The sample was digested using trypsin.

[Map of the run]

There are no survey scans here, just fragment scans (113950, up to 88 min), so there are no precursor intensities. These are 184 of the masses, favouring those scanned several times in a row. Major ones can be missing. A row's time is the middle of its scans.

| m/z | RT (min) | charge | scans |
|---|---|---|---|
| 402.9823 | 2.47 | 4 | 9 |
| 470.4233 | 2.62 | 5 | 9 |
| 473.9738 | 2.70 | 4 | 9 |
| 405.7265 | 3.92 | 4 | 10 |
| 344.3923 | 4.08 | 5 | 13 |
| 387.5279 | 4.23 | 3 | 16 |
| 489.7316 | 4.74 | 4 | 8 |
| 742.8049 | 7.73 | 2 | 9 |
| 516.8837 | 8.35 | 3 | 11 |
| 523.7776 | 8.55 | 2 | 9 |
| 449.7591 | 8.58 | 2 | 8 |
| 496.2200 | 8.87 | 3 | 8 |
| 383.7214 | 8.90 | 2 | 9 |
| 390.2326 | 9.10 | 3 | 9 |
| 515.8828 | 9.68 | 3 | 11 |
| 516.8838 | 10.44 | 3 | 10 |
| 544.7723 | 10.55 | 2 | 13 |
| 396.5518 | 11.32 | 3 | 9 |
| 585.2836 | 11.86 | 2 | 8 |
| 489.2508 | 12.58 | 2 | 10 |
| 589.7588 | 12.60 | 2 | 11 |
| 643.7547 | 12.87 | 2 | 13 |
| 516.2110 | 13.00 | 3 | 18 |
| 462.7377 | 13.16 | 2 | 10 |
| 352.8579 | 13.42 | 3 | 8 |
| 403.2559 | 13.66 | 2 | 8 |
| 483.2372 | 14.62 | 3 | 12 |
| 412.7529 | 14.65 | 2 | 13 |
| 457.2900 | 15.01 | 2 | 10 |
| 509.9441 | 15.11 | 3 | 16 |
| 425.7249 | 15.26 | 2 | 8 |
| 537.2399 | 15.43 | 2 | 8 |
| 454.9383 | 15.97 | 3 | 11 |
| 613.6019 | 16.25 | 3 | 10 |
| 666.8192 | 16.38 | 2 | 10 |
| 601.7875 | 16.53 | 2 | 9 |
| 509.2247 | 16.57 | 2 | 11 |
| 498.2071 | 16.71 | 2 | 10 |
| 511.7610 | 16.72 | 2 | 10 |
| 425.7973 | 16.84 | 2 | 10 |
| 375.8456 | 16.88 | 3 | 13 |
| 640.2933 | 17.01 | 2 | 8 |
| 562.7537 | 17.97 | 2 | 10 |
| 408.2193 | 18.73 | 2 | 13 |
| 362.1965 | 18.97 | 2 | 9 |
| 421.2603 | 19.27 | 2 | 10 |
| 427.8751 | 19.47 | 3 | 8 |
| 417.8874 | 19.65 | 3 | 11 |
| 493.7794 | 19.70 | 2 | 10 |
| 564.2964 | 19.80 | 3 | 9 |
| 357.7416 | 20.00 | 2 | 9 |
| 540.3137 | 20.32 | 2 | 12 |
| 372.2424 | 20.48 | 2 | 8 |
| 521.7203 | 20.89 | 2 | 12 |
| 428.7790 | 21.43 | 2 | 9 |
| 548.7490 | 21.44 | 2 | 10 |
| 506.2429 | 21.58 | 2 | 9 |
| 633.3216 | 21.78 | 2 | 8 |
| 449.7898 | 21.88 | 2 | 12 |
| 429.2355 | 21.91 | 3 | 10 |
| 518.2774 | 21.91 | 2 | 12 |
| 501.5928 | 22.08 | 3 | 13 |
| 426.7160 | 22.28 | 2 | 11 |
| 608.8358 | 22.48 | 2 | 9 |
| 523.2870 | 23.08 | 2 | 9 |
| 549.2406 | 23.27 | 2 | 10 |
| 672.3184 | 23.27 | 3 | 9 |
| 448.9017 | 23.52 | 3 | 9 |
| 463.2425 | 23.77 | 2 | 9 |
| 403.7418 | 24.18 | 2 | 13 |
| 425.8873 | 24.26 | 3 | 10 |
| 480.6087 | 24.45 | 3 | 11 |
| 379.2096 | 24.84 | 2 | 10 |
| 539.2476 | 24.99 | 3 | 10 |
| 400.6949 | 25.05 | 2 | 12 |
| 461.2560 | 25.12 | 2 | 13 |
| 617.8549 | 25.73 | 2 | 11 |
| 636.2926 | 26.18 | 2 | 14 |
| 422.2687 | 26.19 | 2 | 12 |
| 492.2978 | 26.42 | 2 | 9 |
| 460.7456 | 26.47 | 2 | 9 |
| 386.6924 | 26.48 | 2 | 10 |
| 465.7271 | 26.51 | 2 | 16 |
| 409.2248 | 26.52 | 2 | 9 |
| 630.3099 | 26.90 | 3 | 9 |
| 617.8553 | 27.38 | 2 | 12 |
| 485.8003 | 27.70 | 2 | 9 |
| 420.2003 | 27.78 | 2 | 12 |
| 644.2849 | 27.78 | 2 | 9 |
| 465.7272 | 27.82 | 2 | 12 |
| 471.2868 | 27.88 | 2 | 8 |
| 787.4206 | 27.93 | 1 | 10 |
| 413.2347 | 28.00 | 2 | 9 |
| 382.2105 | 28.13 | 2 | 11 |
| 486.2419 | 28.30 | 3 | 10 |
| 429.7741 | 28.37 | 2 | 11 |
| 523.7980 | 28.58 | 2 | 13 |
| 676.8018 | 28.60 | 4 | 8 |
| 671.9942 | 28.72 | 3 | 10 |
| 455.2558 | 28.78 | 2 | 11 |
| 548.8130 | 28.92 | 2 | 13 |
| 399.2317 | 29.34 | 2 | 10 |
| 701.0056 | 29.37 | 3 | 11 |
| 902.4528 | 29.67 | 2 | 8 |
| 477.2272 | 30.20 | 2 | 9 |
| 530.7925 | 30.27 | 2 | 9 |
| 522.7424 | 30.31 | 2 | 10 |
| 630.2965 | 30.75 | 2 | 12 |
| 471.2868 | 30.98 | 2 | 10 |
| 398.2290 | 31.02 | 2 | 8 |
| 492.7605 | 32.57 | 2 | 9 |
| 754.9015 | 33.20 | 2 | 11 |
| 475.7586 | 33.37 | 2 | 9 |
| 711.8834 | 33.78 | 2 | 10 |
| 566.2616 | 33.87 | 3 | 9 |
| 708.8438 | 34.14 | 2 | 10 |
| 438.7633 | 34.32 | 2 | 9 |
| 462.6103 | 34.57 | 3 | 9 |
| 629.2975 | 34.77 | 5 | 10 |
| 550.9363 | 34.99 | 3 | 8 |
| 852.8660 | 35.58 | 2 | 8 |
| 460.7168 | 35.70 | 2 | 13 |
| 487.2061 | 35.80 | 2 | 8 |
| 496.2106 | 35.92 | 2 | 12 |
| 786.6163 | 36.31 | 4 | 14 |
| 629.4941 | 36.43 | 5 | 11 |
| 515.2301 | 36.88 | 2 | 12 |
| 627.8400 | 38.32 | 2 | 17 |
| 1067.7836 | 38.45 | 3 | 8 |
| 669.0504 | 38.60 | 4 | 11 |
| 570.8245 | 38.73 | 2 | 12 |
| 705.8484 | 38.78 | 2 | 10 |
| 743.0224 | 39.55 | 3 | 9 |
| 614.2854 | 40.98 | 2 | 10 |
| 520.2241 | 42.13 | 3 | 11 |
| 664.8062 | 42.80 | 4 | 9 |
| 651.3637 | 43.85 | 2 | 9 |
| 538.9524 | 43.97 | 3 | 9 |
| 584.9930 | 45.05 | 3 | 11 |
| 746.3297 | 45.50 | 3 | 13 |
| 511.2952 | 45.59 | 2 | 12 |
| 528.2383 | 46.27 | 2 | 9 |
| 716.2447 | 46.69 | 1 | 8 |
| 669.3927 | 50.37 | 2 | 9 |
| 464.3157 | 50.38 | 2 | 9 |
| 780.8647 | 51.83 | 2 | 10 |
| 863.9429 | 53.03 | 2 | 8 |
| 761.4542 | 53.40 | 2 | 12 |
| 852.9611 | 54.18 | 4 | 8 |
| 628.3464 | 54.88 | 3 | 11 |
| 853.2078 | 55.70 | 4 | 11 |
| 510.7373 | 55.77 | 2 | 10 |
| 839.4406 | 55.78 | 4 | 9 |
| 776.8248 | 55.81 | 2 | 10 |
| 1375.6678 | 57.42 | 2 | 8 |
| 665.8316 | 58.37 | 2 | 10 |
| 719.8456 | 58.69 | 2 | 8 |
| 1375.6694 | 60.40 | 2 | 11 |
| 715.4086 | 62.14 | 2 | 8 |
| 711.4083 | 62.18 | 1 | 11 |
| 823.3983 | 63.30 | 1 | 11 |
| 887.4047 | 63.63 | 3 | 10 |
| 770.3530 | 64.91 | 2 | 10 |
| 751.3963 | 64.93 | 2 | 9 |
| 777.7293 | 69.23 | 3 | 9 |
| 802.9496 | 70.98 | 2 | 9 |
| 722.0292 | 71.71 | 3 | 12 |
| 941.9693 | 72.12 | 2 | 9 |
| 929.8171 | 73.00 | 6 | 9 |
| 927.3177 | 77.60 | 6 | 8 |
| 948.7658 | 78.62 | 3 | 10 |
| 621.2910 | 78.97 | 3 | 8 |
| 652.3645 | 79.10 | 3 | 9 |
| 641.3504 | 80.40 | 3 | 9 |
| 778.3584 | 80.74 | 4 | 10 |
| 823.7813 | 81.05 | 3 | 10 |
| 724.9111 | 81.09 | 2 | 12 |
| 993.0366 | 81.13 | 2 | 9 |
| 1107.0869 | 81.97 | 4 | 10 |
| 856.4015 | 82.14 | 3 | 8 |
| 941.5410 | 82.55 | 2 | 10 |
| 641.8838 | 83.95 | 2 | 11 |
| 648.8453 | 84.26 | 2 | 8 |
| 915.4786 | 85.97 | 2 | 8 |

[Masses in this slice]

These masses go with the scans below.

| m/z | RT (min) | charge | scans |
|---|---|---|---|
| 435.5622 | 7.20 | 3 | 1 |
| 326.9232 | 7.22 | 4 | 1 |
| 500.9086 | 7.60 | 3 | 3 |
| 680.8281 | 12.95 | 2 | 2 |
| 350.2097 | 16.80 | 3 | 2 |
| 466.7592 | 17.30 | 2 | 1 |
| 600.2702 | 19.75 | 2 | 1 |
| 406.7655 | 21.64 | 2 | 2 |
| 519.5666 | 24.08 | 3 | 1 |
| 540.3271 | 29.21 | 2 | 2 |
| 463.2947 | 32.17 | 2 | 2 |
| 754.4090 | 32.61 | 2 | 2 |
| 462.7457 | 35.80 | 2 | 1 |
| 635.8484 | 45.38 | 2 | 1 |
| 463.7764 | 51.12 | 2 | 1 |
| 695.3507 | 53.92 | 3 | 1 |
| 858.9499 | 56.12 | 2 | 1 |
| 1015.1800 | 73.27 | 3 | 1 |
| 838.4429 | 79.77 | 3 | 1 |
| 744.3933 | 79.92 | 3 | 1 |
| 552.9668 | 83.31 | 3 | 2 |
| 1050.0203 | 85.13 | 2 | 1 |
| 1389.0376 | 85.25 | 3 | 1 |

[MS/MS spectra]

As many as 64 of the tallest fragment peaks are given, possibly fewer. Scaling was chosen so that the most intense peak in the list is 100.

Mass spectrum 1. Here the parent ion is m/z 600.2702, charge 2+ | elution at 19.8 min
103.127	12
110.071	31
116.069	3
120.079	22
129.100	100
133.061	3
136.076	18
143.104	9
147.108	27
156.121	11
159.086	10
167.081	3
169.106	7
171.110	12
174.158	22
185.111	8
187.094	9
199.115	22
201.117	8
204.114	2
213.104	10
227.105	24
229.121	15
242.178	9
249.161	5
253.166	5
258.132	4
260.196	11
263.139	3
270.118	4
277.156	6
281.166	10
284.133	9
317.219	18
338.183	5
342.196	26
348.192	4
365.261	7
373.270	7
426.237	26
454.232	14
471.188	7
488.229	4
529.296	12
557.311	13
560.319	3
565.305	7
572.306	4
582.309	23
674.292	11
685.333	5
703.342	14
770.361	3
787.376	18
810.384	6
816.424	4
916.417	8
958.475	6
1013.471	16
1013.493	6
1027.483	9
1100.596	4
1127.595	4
Identified fragments:
110.07 → imm H
120.08 → imm F
133.06 → y1+
488.23 → y4+
674.29 → y6+
787.38 → y7+
916.42 → y8+
1013.47 → y9+
First choice: ADPELGEFHAN (prob. 0.90)

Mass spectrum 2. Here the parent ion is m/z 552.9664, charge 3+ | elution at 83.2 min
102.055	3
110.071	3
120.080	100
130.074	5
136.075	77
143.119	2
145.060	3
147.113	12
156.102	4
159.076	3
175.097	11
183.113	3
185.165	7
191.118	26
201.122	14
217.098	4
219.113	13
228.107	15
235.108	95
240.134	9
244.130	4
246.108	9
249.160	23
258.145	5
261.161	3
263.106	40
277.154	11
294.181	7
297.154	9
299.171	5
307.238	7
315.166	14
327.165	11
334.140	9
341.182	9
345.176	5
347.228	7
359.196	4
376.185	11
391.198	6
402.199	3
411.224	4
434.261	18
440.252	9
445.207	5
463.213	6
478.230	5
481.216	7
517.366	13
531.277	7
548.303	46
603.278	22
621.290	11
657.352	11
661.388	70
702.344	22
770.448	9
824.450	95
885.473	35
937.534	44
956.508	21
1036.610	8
Identified fragments:
120.08 → imm F
136.08 → imm Y
145.06 → internal SG
147.11 → y1+
159.08 → internal GT
183.11 → internal LS-H2O
201.12 → internal LS
235.11 → a2+
240.13 → internal LSG-H2O
246.11 → internal SGT
249.16 → internal LY-CO
258.15 → internal LSG
261.16 → internal FL
263.11 → b2+
277.15 → internal LY
297.15 → internal LNS-H2O
315.17 → internal LNS
345.18 → internal SGTV
347.23 → y3+
376.19 → b3+
391.20 → internal YLN
402.20 → internal NSLS
434.26 → y4+
445.21 → b4-H2O+
478.23 → internal YLNS
531.28 → y5-NH3+
548.30 → y5+
603.28 → b6-H2O+
621.29 → b6+
661.39 → y6+
702.34 → b7-H2O+
824.45 → y7+
937.53 → y8+
1036.61 → y9+
First choice: DFLSGTVLYLNSLSK (prob. 0.99)

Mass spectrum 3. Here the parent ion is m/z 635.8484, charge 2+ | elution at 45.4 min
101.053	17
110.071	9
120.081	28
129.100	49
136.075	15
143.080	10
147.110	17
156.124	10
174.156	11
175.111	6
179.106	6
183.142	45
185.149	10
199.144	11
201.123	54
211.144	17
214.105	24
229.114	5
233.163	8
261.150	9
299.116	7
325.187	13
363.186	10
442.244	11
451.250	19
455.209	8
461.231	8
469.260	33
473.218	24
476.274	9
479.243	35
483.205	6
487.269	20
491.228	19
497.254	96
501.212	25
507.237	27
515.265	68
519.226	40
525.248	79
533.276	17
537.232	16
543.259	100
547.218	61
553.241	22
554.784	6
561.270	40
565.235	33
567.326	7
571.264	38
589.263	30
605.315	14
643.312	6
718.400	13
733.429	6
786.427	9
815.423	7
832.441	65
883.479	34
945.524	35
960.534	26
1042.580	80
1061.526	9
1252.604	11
Identified fragments:
147.11 → y1+
201.12 → a2+
363.19 → y3+
476.27 → y4+
605.32 → y5+
718.40 → y6+
815.42 → y7-NH3+
832.44 → y7+
945.52 → y8+
1042.58 → y9+
First choice: DIPLNIELSEK (prob. 0.99)

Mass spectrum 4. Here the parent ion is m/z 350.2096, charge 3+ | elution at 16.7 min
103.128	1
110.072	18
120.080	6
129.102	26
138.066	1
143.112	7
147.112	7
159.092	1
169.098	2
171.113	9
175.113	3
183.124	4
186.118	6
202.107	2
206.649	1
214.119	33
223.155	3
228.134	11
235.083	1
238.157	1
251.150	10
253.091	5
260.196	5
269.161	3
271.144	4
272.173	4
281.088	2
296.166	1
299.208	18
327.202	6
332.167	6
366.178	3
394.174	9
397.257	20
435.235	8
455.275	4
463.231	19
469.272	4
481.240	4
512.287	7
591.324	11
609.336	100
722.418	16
Identified fragments:
110.07 → imm H
129.10 → y1-H2O+
147.11 → y1+
171.11 → b2+
214.12 → internal GGV
223.16 → internal HL-CO
228.13 → b3+
251.15 → internal HL
253.09 → internal DH
260.20 → y2+
296.17 → y5-H2O++
299.21 → a4+
327.20 → b4+
366.18 → internal DHL
397.26 → y3+
463.23 → internal IPDH
512.29 → y4+
591.32 → y5-H2O+
609.34 → y5+
722.42 → y6+
First choice: LGGVIPDHLK (prob. 0.99)

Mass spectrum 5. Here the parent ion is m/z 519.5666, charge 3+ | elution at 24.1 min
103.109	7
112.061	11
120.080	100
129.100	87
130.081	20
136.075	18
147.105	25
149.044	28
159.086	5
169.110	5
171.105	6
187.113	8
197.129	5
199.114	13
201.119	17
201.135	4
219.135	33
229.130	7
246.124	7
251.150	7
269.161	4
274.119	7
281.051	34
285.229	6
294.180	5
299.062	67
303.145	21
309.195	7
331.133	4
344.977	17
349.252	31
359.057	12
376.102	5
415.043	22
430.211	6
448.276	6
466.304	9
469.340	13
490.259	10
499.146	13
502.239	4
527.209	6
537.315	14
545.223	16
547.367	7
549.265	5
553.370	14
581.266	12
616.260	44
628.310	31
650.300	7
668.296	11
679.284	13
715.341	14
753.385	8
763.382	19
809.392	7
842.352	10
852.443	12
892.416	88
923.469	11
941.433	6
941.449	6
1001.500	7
Identified fragments:
120.08 → imm F
303.15 → y2+
527.21 → b5-H2O+
545.22 → b5+
616.26 → b6+
628.31 → y5+
715.34 → y6+
842.35 → b8+
941.43 → y8+
First choice: KEGDDAPESPDIHF (prob. 0.90)

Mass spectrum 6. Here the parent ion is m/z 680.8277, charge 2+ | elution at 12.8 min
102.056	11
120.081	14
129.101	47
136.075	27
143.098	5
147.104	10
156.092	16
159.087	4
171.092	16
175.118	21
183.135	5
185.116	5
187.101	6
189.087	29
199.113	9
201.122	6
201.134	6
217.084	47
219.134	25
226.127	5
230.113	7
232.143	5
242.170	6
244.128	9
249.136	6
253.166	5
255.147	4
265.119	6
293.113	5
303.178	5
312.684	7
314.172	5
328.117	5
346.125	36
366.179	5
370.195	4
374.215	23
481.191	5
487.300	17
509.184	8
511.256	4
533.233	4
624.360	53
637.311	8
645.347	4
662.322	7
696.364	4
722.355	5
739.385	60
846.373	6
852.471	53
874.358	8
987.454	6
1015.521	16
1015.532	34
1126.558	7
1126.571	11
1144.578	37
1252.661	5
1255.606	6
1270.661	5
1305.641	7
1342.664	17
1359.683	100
Identified fragments:
102.06 → imm E
136.08 → imm Y
175.12 → y1+
189.09 → a2+
217.08 → b2+
265.12 → internal EY-CO
293.11 → internal EY
303.18 → y2+
312.68 → y5++
328.12 → b3-H2O+
346.13 → b3+
366.18 → internal LDH
370.20 → y6++
374.22 → y3+
481.19 → a4+
487.30 → y4+
509.18 → b4+
624.36 → y5+
637.31 → y10++
722.36 → y6-NH3+
739.39 → y6+
852.47 → y7+
874.36 → b7+
987.45 → b8+
1015.53 → y8+
1126.56 → y9-H2O+
1144.58 → y9+
1255.61 → y10-H2O+
First choice: SEEYLDHIAQR (prob. 0.99)

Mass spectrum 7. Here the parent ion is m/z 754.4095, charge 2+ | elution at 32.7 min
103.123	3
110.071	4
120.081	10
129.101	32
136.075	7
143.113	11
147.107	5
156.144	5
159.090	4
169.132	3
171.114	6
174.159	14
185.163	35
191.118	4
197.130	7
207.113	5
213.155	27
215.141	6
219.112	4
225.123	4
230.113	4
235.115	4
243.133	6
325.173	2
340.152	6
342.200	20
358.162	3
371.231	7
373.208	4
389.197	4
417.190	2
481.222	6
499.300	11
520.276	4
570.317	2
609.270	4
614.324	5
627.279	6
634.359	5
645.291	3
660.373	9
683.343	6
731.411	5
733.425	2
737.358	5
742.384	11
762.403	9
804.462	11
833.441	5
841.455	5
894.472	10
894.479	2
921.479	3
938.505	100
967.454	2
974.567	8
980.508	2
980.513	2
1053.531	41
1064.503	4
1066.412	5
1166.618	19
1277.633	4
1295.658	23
Identified fragments:
169.13 → internal PV-CO
185.16 → a2+
197.13 → internal PV
215.14 → internal IE-CO
225.12 → internal IE-H2O
243.13 → internal IE
340.15 → internal EID-H2O
342.20 → b3+
358.16 → internal EID
499.30 → y4+
570.32 → b5+
614.32 → y5+
742.38 → y6+
841.46 → y7+
894.48 → b8+
921.48 → y8-NH3+
938.51 → y8+
1053.53 → y9+
1166.62 → y10+
1277.63 → y11-H2O+
1295.66 → y11+
First choice: VIEIDPVQDQPVR (prob. 0.99)

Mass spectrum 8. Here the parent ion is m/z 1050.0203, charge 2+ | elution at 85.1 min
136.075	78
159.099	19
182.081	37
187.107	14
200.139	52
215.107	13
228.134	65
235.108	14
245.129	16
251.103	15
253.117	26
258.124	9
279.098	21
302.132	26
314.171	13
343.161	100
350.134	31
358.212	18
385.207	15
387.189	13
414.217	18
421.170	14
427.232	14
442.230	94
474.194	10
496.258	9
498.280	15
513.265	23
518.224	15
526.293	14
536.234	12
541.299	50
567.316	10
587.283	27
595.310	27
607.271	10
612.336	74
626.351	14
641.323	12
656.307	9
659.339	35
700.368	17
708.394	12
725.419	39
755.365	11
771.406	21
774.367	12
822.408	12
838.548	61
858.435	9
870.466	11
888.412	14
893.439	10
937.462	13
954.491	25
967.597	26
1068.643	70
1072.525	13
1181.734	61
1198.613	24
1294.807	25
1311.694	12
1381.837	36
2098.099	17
Identified fragments:
136.08 → imm Y
182.08 → y1+
187.11 → internal SV
200.14 → a2+
228.13 → b2+
235.11 → y2-H2O+
245.13 → internal PF
251.10 → internal DY-CO
253.12 → y2+
279.10 → internal DY
314.17 → internal DVV
343.16 → b3+
350.13 → internal DYA
358.21 → internal PFI
385.21 → internal DVVA
421.17 → internal DYAA
442.23 → b4+
541.30 → b5+
595.31 → b6-NH3+
612.34 → b6+
659.34 → internal PFISVD
708.39 → b7-NH3+
725.42 → b7+
937.46 → b9-NH3+
954.49 → b9+
1198.61 → b11+
1311.69 → b12+
First choice: NIDVVAINDPFISVDYAAY (prob. 0.99)

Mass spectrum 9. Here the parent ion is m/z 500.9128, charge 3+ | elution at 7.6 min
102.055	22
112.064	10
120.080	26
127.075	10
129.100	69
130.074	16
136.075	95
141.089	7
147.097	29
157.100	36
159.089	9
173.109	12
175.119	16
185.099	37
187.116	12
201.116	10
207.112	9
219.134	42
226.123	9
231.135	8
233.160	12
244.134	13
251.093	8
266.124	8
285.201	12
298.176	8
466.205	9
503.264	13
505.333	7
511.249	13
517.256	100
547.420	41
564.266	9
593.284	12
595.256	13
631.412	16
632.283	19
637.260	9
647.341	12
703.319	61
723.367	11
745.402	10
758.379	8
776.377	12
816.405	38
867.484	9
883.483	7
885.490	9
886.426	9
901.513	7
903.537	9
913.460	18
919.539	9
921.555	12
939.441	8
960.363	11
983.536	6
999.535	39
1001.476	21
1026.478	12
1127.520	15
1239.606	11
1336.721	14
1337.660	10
Identified fragments:
102.06 → imm E
136.08 → imm Y
564.27 → y9++
647.34 → y5+
758.38 → y6-H2O+
776.38 → y6+
939.44 → y7+
1026.48 → y8+
1127.52 → y9+
1337.66 → y11+
First choice: YPLTSYEEENKK (prob. 0.99)

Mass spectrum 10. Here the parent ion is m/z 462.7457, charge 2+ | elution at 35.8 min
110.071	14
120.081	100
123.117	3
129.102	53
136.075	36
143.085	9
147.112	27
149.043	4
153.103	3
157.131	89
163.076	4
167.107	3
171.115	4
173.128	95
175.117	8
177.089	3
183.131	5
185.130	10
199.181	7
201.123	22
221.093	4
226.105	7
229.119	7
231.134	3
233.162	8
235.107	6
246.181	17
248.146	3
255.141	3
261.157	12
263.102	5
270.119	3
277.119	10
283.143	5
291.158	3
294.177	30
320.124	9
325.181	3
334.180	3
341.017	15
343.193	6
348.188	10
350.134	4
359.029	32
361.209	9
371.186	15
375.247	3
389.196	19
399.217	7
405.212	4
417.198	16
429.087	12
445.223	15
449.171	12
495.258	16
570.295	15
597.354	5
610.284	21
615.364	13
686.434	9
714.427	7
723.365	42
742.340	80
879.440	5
Identified fragments:
120.08 → imm F
129.10 → y1-H2O+
147.11 → y1+
173.13 → a2+
201.12 → b2+
261.16 → y2+
348.19 → y3+
350.13 → internal DFS
495.26 → y4+
610.28 → y5+
723.37 → y6+
First choice: SLLDFSNK at M+1 (prob. 0.99)

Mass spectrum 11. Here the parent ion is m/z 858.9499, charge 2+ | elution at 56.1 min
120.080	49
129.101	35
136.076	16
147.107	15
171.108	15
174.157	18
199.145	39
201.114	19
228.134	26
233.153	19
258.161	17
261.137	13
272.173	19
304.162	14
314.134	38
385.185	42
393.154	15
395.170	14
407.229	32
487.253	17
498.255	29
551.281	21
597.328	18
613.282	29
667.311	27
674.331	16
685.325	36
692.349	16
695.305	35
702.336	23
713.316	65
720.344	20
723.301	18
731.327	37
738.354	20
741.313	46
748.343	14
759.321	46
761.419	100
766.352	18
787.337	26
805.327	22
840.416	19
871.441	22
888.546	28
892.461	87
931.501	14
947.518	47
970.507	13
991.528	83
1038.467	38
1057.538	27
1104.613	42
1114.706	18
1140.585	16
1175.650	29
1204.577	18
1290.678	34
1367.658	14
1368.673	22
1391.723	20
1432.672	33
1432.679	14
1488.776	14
Identified fragments:
129.10 → y1-H2O+
136.08 → imm Y
314.13 → internal DPT
407.23 → y3+
498.26 → internal PTDAL
551.28 → y5+
597.33 → internal PTDALV
613.28 → b6+
761.42 → y7+
892.46 → y8+
991.53 → y9+
1104.61 → y10+
1175.65 → y11+
1290.68 → y12+
1391.72 → y13+
1488.78 → y14+
First choice: IDPTDALVMPIGSPYK (prob. 0.99)

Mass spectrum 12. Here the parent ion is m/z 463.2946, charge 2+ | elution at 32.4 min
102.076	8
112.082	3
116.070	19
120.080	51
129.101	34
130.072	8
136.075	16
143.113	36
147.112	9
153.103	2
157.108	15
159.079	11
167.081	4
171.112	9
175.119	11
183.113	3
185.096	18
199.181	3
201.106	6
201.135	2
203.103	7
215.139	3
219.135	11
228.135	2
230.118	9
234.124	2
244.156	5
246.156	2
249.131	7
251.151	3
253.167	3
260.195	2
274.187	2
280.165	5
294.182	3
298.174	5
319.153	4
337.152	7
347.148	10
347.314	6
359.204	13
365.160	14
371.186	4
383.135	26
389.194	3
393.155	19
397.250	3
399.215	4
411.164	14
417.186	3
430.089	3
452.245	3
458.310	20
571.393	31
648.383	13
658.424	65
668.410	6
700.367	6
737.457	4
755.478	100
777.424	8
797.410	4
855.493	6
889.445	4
Identified fragments:
153.10 → b2-H2O+
157.11 → y1-H2O+
171.11 → b2+
175.12 → y1+
246.16 → y2+
280.17 → internal PSL-H2O
298.17 → internal PSL
458.31 → y4+
571.39 → y5+
658.42 → y6+
755.48 → y7+
First choice: AVPSLVLAR (prob. 0.99)

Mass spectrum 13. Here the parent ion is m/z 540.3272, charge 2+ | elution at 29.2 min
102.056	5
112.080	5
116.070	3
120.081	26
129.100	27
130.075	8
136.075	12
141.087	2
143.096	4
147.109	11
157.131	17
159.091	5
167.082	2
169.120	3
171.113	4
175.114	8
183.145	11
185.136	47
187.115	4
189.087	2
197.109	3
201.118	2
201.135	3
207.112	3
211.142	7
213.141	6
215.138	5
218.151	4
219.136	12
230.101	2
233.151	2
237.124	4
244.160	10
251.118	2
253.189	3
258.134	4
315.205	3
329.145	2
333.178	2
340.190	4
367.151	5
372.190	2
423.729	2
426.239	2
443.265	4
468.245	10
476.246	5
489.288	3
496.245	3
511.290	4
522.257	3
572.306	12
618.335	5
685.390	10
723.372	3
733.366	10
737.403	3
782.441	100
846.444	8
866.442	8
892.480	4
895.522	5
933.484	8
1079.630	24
Identified fragments:
102.06 → imm E
157.13 → a2+
315.21 → y3+
329.15 → internal EQA
340.19 → internal PIE
426.24 → y4-NH3+
443.27 → y4+
468.25 → internal PIEQ
572.31 → y5+
685.39 → y6+
782.44 → y7+
895.52 → y8+
First choice: IAIPIEQAPK (prob. 0.98)

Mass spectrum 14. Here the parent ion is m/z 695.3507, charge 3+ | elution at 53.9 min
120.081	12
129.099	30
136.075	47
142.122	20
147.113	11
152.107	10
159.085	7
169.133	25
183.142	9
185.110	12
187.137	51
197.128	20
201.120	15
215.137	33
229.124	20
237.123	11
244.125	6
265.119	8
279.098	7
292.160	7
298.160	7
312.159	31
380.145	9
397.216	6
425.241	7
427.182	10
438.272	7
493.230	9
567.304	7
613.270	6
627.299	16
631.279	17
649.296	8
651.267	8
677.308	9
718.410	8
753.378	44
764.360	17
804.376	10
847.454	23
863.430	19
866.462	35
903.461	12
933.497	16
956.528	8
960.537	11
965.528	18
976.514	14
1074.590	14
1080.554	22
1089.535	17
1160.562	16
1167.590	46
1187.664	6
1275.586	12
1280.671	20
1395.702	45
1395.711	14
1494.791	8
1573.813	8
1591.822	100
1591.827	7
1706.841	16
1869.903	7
Identified fragments:
136.08 → imm Y
147.11 → y1+
197.13 → b2-H2O+
215.14 → b2+
237.12 → internal TY-CO
265.12 → internal TY
279.10 → internal YD
380.15 → internal TYD
425.24 → internal PVDL
427.18 → internal DPVD
438.27 → y3+
493.23 → b4+
627.30 → internal PVDLSD
753.38 → y6+
804.38 → b7+
866.46 → y7+
965.53 → y8+
1080.55 → y9+
1167.59 → y10+
1280.67 → y11+
1395.70 → y12+
1573.81 → y14-H2O+
1591.82 → y14+
1706.84 → y15+
1869.90 → y16+
First choice: LTYDPVDLSDVLGEEYKK (prob. 0.99)

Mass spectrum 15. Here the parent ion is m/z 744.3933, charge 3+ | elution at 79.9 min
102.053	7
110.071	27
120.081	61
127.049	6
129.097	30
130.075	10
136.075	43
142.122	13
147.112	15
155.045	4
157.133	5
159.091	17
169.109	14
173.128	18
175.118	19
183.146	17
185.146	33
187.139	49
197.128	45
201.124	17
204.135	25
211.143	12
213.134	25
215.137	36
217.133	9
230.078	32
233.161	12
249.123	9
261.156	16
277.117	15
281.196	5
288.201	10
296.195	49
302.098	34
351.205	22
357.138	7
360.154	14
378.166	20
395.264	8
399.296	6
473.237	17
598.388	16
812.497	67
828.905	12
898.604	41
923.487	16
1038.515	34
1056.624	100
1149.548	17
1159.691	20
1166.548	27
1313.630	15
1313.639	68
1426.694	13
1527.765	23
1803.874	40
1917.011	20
Identified fragments:
102.05 → imm E
120.08 → imm F
147.11 → y1+
197.13 → b2-H2O+
204.14 → y2+
215.14 → b2+
296.20 → b3-H2O+
351.21 → y3+
360.15 → internal FET-H2O
378.17 → internal FET
828.91 → y14++
923.49 → y8+
1038.52 → y9+
1149.55 → y10-NH3+
1166.55 → y10+
1313.64 → y11+
1426.69 → y12+
1527.77 → y13+
1803.87 → y15+
First choice: ITVIFETIFQDETDKVFGK at M+1 (prob. 0.99)

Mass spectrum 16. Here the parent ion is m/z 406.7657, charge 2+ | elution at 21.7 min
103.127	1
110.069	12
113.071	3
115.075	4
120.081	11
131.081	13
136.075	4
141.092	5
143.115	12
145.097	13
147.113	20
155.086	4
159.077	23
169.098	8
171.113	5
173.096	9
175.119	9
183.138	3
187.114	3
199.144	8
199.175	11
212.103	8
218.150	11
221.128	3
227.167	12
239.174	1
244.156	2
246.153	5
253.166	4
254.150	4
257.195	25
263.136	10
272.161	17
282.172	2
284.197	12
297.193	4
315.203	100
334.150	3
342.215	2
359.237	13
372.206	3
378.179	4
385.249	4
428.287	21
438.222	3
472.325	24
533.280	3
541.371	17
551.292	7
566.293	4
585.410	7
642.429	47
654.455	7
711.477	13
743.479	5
Identified fragments:
131.08 → a2+
147.11 → y1+
159.08 → b2+
169.10 → internal PA
171.11 → internal GL
218.15 → y2+
254.15 → b3-H2O+
272.16 → b3+
284.20 → internal GLL
297.19 → y3-H2O+
315.20 → y3+
385.25 → b4+
428.29 → y4+
541.37 → y5+
654.46 → y6+
711.48 → y7+
First choice: TGLLIPAK (prob. 0.99)

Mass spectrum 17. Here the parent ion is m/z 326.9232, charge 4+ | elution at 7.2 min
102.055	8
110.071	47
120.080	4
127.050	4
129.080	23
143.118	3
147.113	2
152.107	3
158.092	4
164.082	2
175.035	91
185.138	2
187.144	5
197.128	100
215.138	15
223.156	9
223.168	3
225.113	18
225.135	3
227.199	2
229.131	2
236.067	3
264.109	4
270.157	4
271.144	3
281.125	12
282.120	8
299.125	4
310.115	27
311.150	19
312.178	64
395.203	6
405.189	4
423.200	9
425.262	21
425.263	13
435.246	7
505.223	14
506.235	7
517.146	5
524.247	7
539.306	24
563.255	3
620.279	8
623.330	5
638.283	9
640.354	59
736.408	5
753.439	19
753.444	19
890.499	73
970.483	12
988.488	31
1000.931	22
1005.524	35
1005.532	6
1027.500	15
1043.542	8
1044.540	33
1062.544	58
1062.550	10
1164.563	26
Identified fragments:
102.06 → a1+
110.07 → imm H
158.09 → y1-NH3+
215.14 → a2+
270.16 → y4++
310.12 → internal GDH
312.18 → y2+
423.20 → internal LGDH
425.26 → y3+
539.31 → y4+
623.33 → y5-NH3+
640.35 → y5+
736.41 → y6-NH3+
753.44 → y6+
890.50 → y7+
988.49 → y8-NH3+
1005.52 → y8+
1044.54 → y9-H2O+
1062.54 → y9+
First choice: ELGDHITNLHR (prob. 0.99)

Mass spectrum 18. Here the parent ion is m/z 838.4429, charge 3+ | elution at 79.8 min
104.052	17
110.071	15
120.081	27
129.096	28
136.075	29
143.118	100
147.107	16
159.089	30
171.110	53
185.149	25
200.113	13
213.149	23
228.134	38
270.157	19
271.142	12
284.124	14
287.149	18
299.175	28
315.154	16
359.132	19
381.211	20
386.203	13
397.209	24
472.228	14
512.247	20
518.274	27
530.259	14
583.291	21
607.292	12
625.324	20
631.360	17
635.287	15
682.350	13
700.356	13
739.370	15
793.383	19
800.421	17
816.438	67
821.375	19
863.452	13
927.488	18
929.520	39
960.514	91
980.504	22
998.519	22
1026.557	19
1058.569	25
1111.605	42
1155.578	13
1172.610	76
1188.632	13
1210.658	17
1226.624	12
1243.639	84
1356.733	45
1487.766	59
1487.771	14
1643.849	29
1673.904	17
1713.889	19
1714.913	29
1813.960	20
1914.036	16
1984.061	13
Identified fragments:
104.05 → imm M
110.07 → imm H
120.08 → imm F
143.12 → a2+
171.11 → b2+
228.13 → b3+
381.21 → y3+
512.25 → b7-H2O+
518.27 → y4+
530.26 → b7+
583.29 → b8-H2O+
631.36 → y5+
682.35 → b9-H2O+
700.36 → b9+
816.44 → y7+
927.49 → b12+
929.52 → y8+
1026.56 → b13+
1058.57 → y9+
1155.58 → y10-NH3+
1172.61 → y10+
1226.62 → y11-NH3+
1243.64 → y11+
1356.73 → y12+
1487.77 → y13+
1643.85 → y15+
1714.91 → y16+
1813.96 → y17+
1984.06 → y19+
First choice: GLGSSGAAVVAGVMLANEIGQLHFSK (prob. 0.99)

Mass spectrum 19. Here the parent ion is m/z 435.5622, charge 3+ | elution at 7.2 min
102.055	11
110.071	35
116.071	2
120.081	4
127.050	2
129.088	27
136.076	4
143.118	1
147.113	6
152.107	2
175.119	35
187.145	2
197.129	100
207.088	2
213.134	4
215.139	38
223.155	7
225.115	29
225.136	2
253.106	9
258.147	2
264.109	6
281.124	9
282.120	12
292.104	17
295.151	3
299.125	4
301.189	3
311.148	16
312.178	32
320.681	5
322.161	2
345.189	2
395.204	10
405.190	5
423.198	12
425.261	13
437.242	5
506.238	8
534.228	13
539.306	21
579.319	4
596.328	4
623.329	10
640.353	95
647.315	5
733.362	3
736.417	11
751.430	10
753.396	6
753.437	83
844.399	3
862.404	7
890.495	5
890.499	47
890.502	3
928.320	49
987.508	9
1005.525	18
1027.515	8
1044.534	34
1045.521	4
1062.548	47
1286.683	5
Same neutral mass as scan 17, at another charge and at about the same time. Recurring here: that scan's y2+, y3+, y4+, y5+, y6+, y7+, y8+ and y9+.
Identified fragments:
102.06 → a1+
110.07 → imm H
175.12 → y1+
213.13 → y3++
215.14 → a2+
295.15 → y2-NH3+
312.18 → y2+
320.68 → y5++
423.20 → internal LGDH
425.26 → y3+
437.24 → y7-NH3++
534.23 → b5-H2O+
539.31 → y4+
579.32 → y10-H2O++
623.33 → y5-NH3+
640.35 → y5+
647.32 → b6-H2O+
736.42 → y6-NH3+
753.44 → y6+
862.40 → b8-H2O+
890.50 → y7+
987.51 → y8-H2O+
1005.53 → y8+
1044.53 → y9-H2O+
1045.52 → y9-NH3+
1062.55 → y9+
First choice: ELGDHITNLHR (prob. 0.99)

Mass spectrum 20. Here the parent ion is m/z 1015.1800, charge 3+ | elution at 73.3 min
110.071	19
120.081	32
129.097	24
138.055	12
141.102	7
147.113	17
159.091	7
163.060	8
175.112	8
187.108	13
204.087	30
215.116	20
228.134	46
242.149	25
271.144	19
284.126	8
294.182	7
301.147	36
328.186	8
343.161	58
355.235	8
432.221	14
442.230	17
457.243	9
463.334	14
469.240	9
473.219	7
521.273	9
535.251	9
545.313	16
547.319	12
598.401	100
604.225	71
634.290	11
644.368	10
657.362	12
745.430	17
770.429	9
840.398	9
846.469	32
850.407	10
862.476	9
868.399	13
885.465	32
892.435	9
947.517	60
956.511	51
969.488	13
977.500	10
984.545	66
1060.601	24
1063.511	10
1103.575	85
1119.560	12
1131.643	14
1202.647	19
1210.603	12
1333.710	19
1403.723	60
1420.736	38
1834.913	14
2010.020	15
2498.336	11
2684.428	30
Identified fragments:
120.08 → imm F
242.15 → b2+
355.24 → b3+
432.22 → y3+
545.31 → y4+
644.37 → y5+
745.43 → y6+
846.47 → y7+
892.44 → b8+
947.52 → y8+
1060.60 → y9+
1063.51 → b10+
1131.64 → y10+
1333.71 → y12+
1403.72 → y13-NH3+
1420.74 → y13+
First choice: LQLASTDYGNFLSNVSSDALTTTVIQER (prob. 0.99)

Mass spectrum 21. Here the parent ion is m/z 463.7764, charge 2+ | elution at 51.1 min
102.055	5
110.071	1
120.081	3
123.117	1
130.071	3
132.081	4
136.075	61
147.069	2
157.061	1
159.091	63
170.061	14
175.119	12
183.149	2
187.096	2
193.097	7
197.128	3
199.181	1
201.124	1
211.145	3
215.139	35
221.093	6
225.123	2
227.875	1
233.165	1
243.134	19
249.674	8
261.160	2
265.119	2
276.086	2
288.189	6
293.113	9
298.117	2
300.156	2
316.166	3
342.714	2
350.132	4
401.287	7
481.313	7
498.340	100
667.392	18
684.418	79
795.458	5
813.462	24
Identified fragments:
102.06 → imm E
159.09 → imm W
175.12 → y1+
183.15 → internal PL-CO
211.15 → internal PL
215.14 → a2+
225.12 → b2-H2O+
243.13 → b2+
249.67 → y4++
342.71 → y5++
401.29 → y3+
481.31 → y4-NH3+
498.34 → y4+
667.39 → y5-NH3+
684.42 → y5+
795.46 → y6-H2O+
813.46 → y6+
First choice: LEWPLIR (prob. 0.99)

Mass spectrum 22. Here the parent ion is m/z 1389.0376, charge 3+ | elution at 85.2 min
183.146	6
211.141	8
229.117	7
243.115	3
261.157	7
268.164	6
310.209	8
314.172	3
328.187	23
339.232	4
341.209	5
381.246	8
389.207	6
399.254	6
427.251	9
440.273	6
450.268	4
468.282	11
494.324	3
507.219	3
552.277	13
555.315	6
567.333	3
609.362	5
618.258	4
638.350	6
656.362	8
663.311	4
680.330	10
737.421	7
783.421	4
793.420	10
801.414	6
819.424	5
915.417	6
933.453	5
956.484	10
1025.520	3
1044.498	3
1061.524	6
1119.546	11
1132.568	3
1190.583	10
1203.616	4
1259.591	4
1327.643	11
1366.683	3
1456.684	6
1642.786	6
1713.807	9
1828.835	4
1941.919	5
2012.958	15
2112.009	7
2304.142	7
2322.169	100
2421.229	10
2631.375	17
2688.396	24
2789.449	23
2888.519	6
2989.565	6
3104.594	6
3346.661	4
Identified fragments:
229.12 → b2+
261.16 → y2+
268.16 → internal GPL
314.17 → internal DVV
328.19 → b3+
389.21 → y3+
427.25 → b4+
507.22 → internal QTYN
552.28 → y4+
555.32 → b5+
609.36 → internal PLVAID
638.35 → b6-H2O+
656.36 → b6+
663.31 → y5-NH3+
680.33 → y5+
793.42 → y6+
801.41 → b7-H2O+
819.42 → b7+
933.45 → b8+
956.48 → y7+
1044.50 → b9-NH3+
1061.52 → b9+
1119.55 → y8+
1190.58 → y9+
1259.59 → b11-H2O+
1327.64 → y10+
1456.68 → y11+
1642.79 → y12+
1713.81 → y13+
1828.84 → y14+
1941.92 → y15+
2012.96 → y16+
2112.01 → y17+
2304.14 → y19-H2O+
2322.17 → y19+
2421.23 → y20+
2631.38 → y22+
2688.40 → y23+
2789.45 → y24+
2888.52 → y25+
2989.57 → y26+
3104.59 → y27+
3346.66 → y29+
First choice: LDVVQTYNQDTVTGPLVPLVAIDAWEHAYYLQYQNK (prob. 0.99)

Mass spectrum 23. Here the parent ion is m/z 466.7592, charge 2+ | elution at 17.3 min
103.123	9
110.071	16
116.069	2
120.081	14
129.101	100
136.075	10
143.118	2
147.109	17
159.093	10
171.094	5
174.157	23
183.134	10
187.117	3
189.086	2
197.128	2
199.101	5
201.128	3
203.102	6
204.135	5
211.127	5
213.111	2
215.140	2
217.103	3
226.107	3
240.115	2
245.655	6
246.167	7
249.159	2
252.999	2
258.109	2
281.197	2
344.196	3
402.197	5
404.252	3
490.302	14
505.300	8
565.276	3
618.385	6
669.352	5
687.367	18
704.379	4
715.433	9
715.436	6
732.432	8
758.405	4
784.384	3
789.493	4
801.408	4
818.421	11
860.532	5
Identified fragments:
129.10 → y1-H2O+
189.09 → a2+
204.14 → y2+
404.25 → y4+
505.30 → y5+
618.39 → y6+
715.44 → y7+
First choice: ESPLTSLGK at M+1 (prob. 0.90)

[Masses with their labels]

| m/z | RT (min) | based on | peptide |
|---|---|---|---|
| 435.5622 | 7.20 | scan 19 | ELGDHITNLHR |
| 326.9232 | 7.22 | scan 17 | ELGDHITNLHR |
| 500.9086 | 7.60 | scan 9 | YPLTSYEEENKK |
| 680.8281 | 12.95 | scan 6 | SEEYLDHIAQR |
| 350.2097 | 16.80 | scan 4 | LGGVIPDHLK |
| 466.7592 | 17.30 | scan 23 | ESPLTSLGK at M+1 |
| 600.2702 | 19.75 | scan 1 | ADPELGEFHAN |
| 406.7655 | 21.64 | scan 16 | TGLLIPAK |
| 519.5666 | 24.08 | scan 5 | KEGDDAPESPDIHF |
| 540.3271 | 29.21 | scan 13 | IAIPIEQAPK |
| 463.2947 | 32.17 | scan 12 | AVPSLVLAR |
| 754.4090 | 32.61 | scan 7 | VIEIDPVQDQPVR |
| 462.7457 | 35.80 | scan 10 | SLLDFSNK at M+1 |
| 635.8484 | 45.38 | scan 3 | DIPLNIELSEK |
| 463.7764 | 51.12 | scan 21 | LEWPLIR |
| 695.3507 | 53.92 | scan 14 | LTYDPVDLSDVLGEEYKK |
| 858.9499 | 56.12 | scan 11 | IDPTDALVMPIGSPYK |
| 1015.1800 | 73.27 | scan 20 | LQLASTDYGNFLSNVSSDALTTTVIQER |
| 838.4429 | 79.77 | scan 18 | GLGSSGAAVVAGVMLANEIGQLHFSK |
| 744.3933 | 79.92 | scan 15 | ITVIFETIFQDETDKVFGK at M+1 |
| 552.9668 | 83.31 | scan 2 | DFLSGTVLYLNSLSK |
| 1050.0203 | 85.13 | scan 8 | NIDVVAINDPFISVDYAAY |
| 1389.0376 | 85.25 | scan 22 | LDVVQTYNQDTVTGPLVPLVAIDAWEHAYYLQYQNK |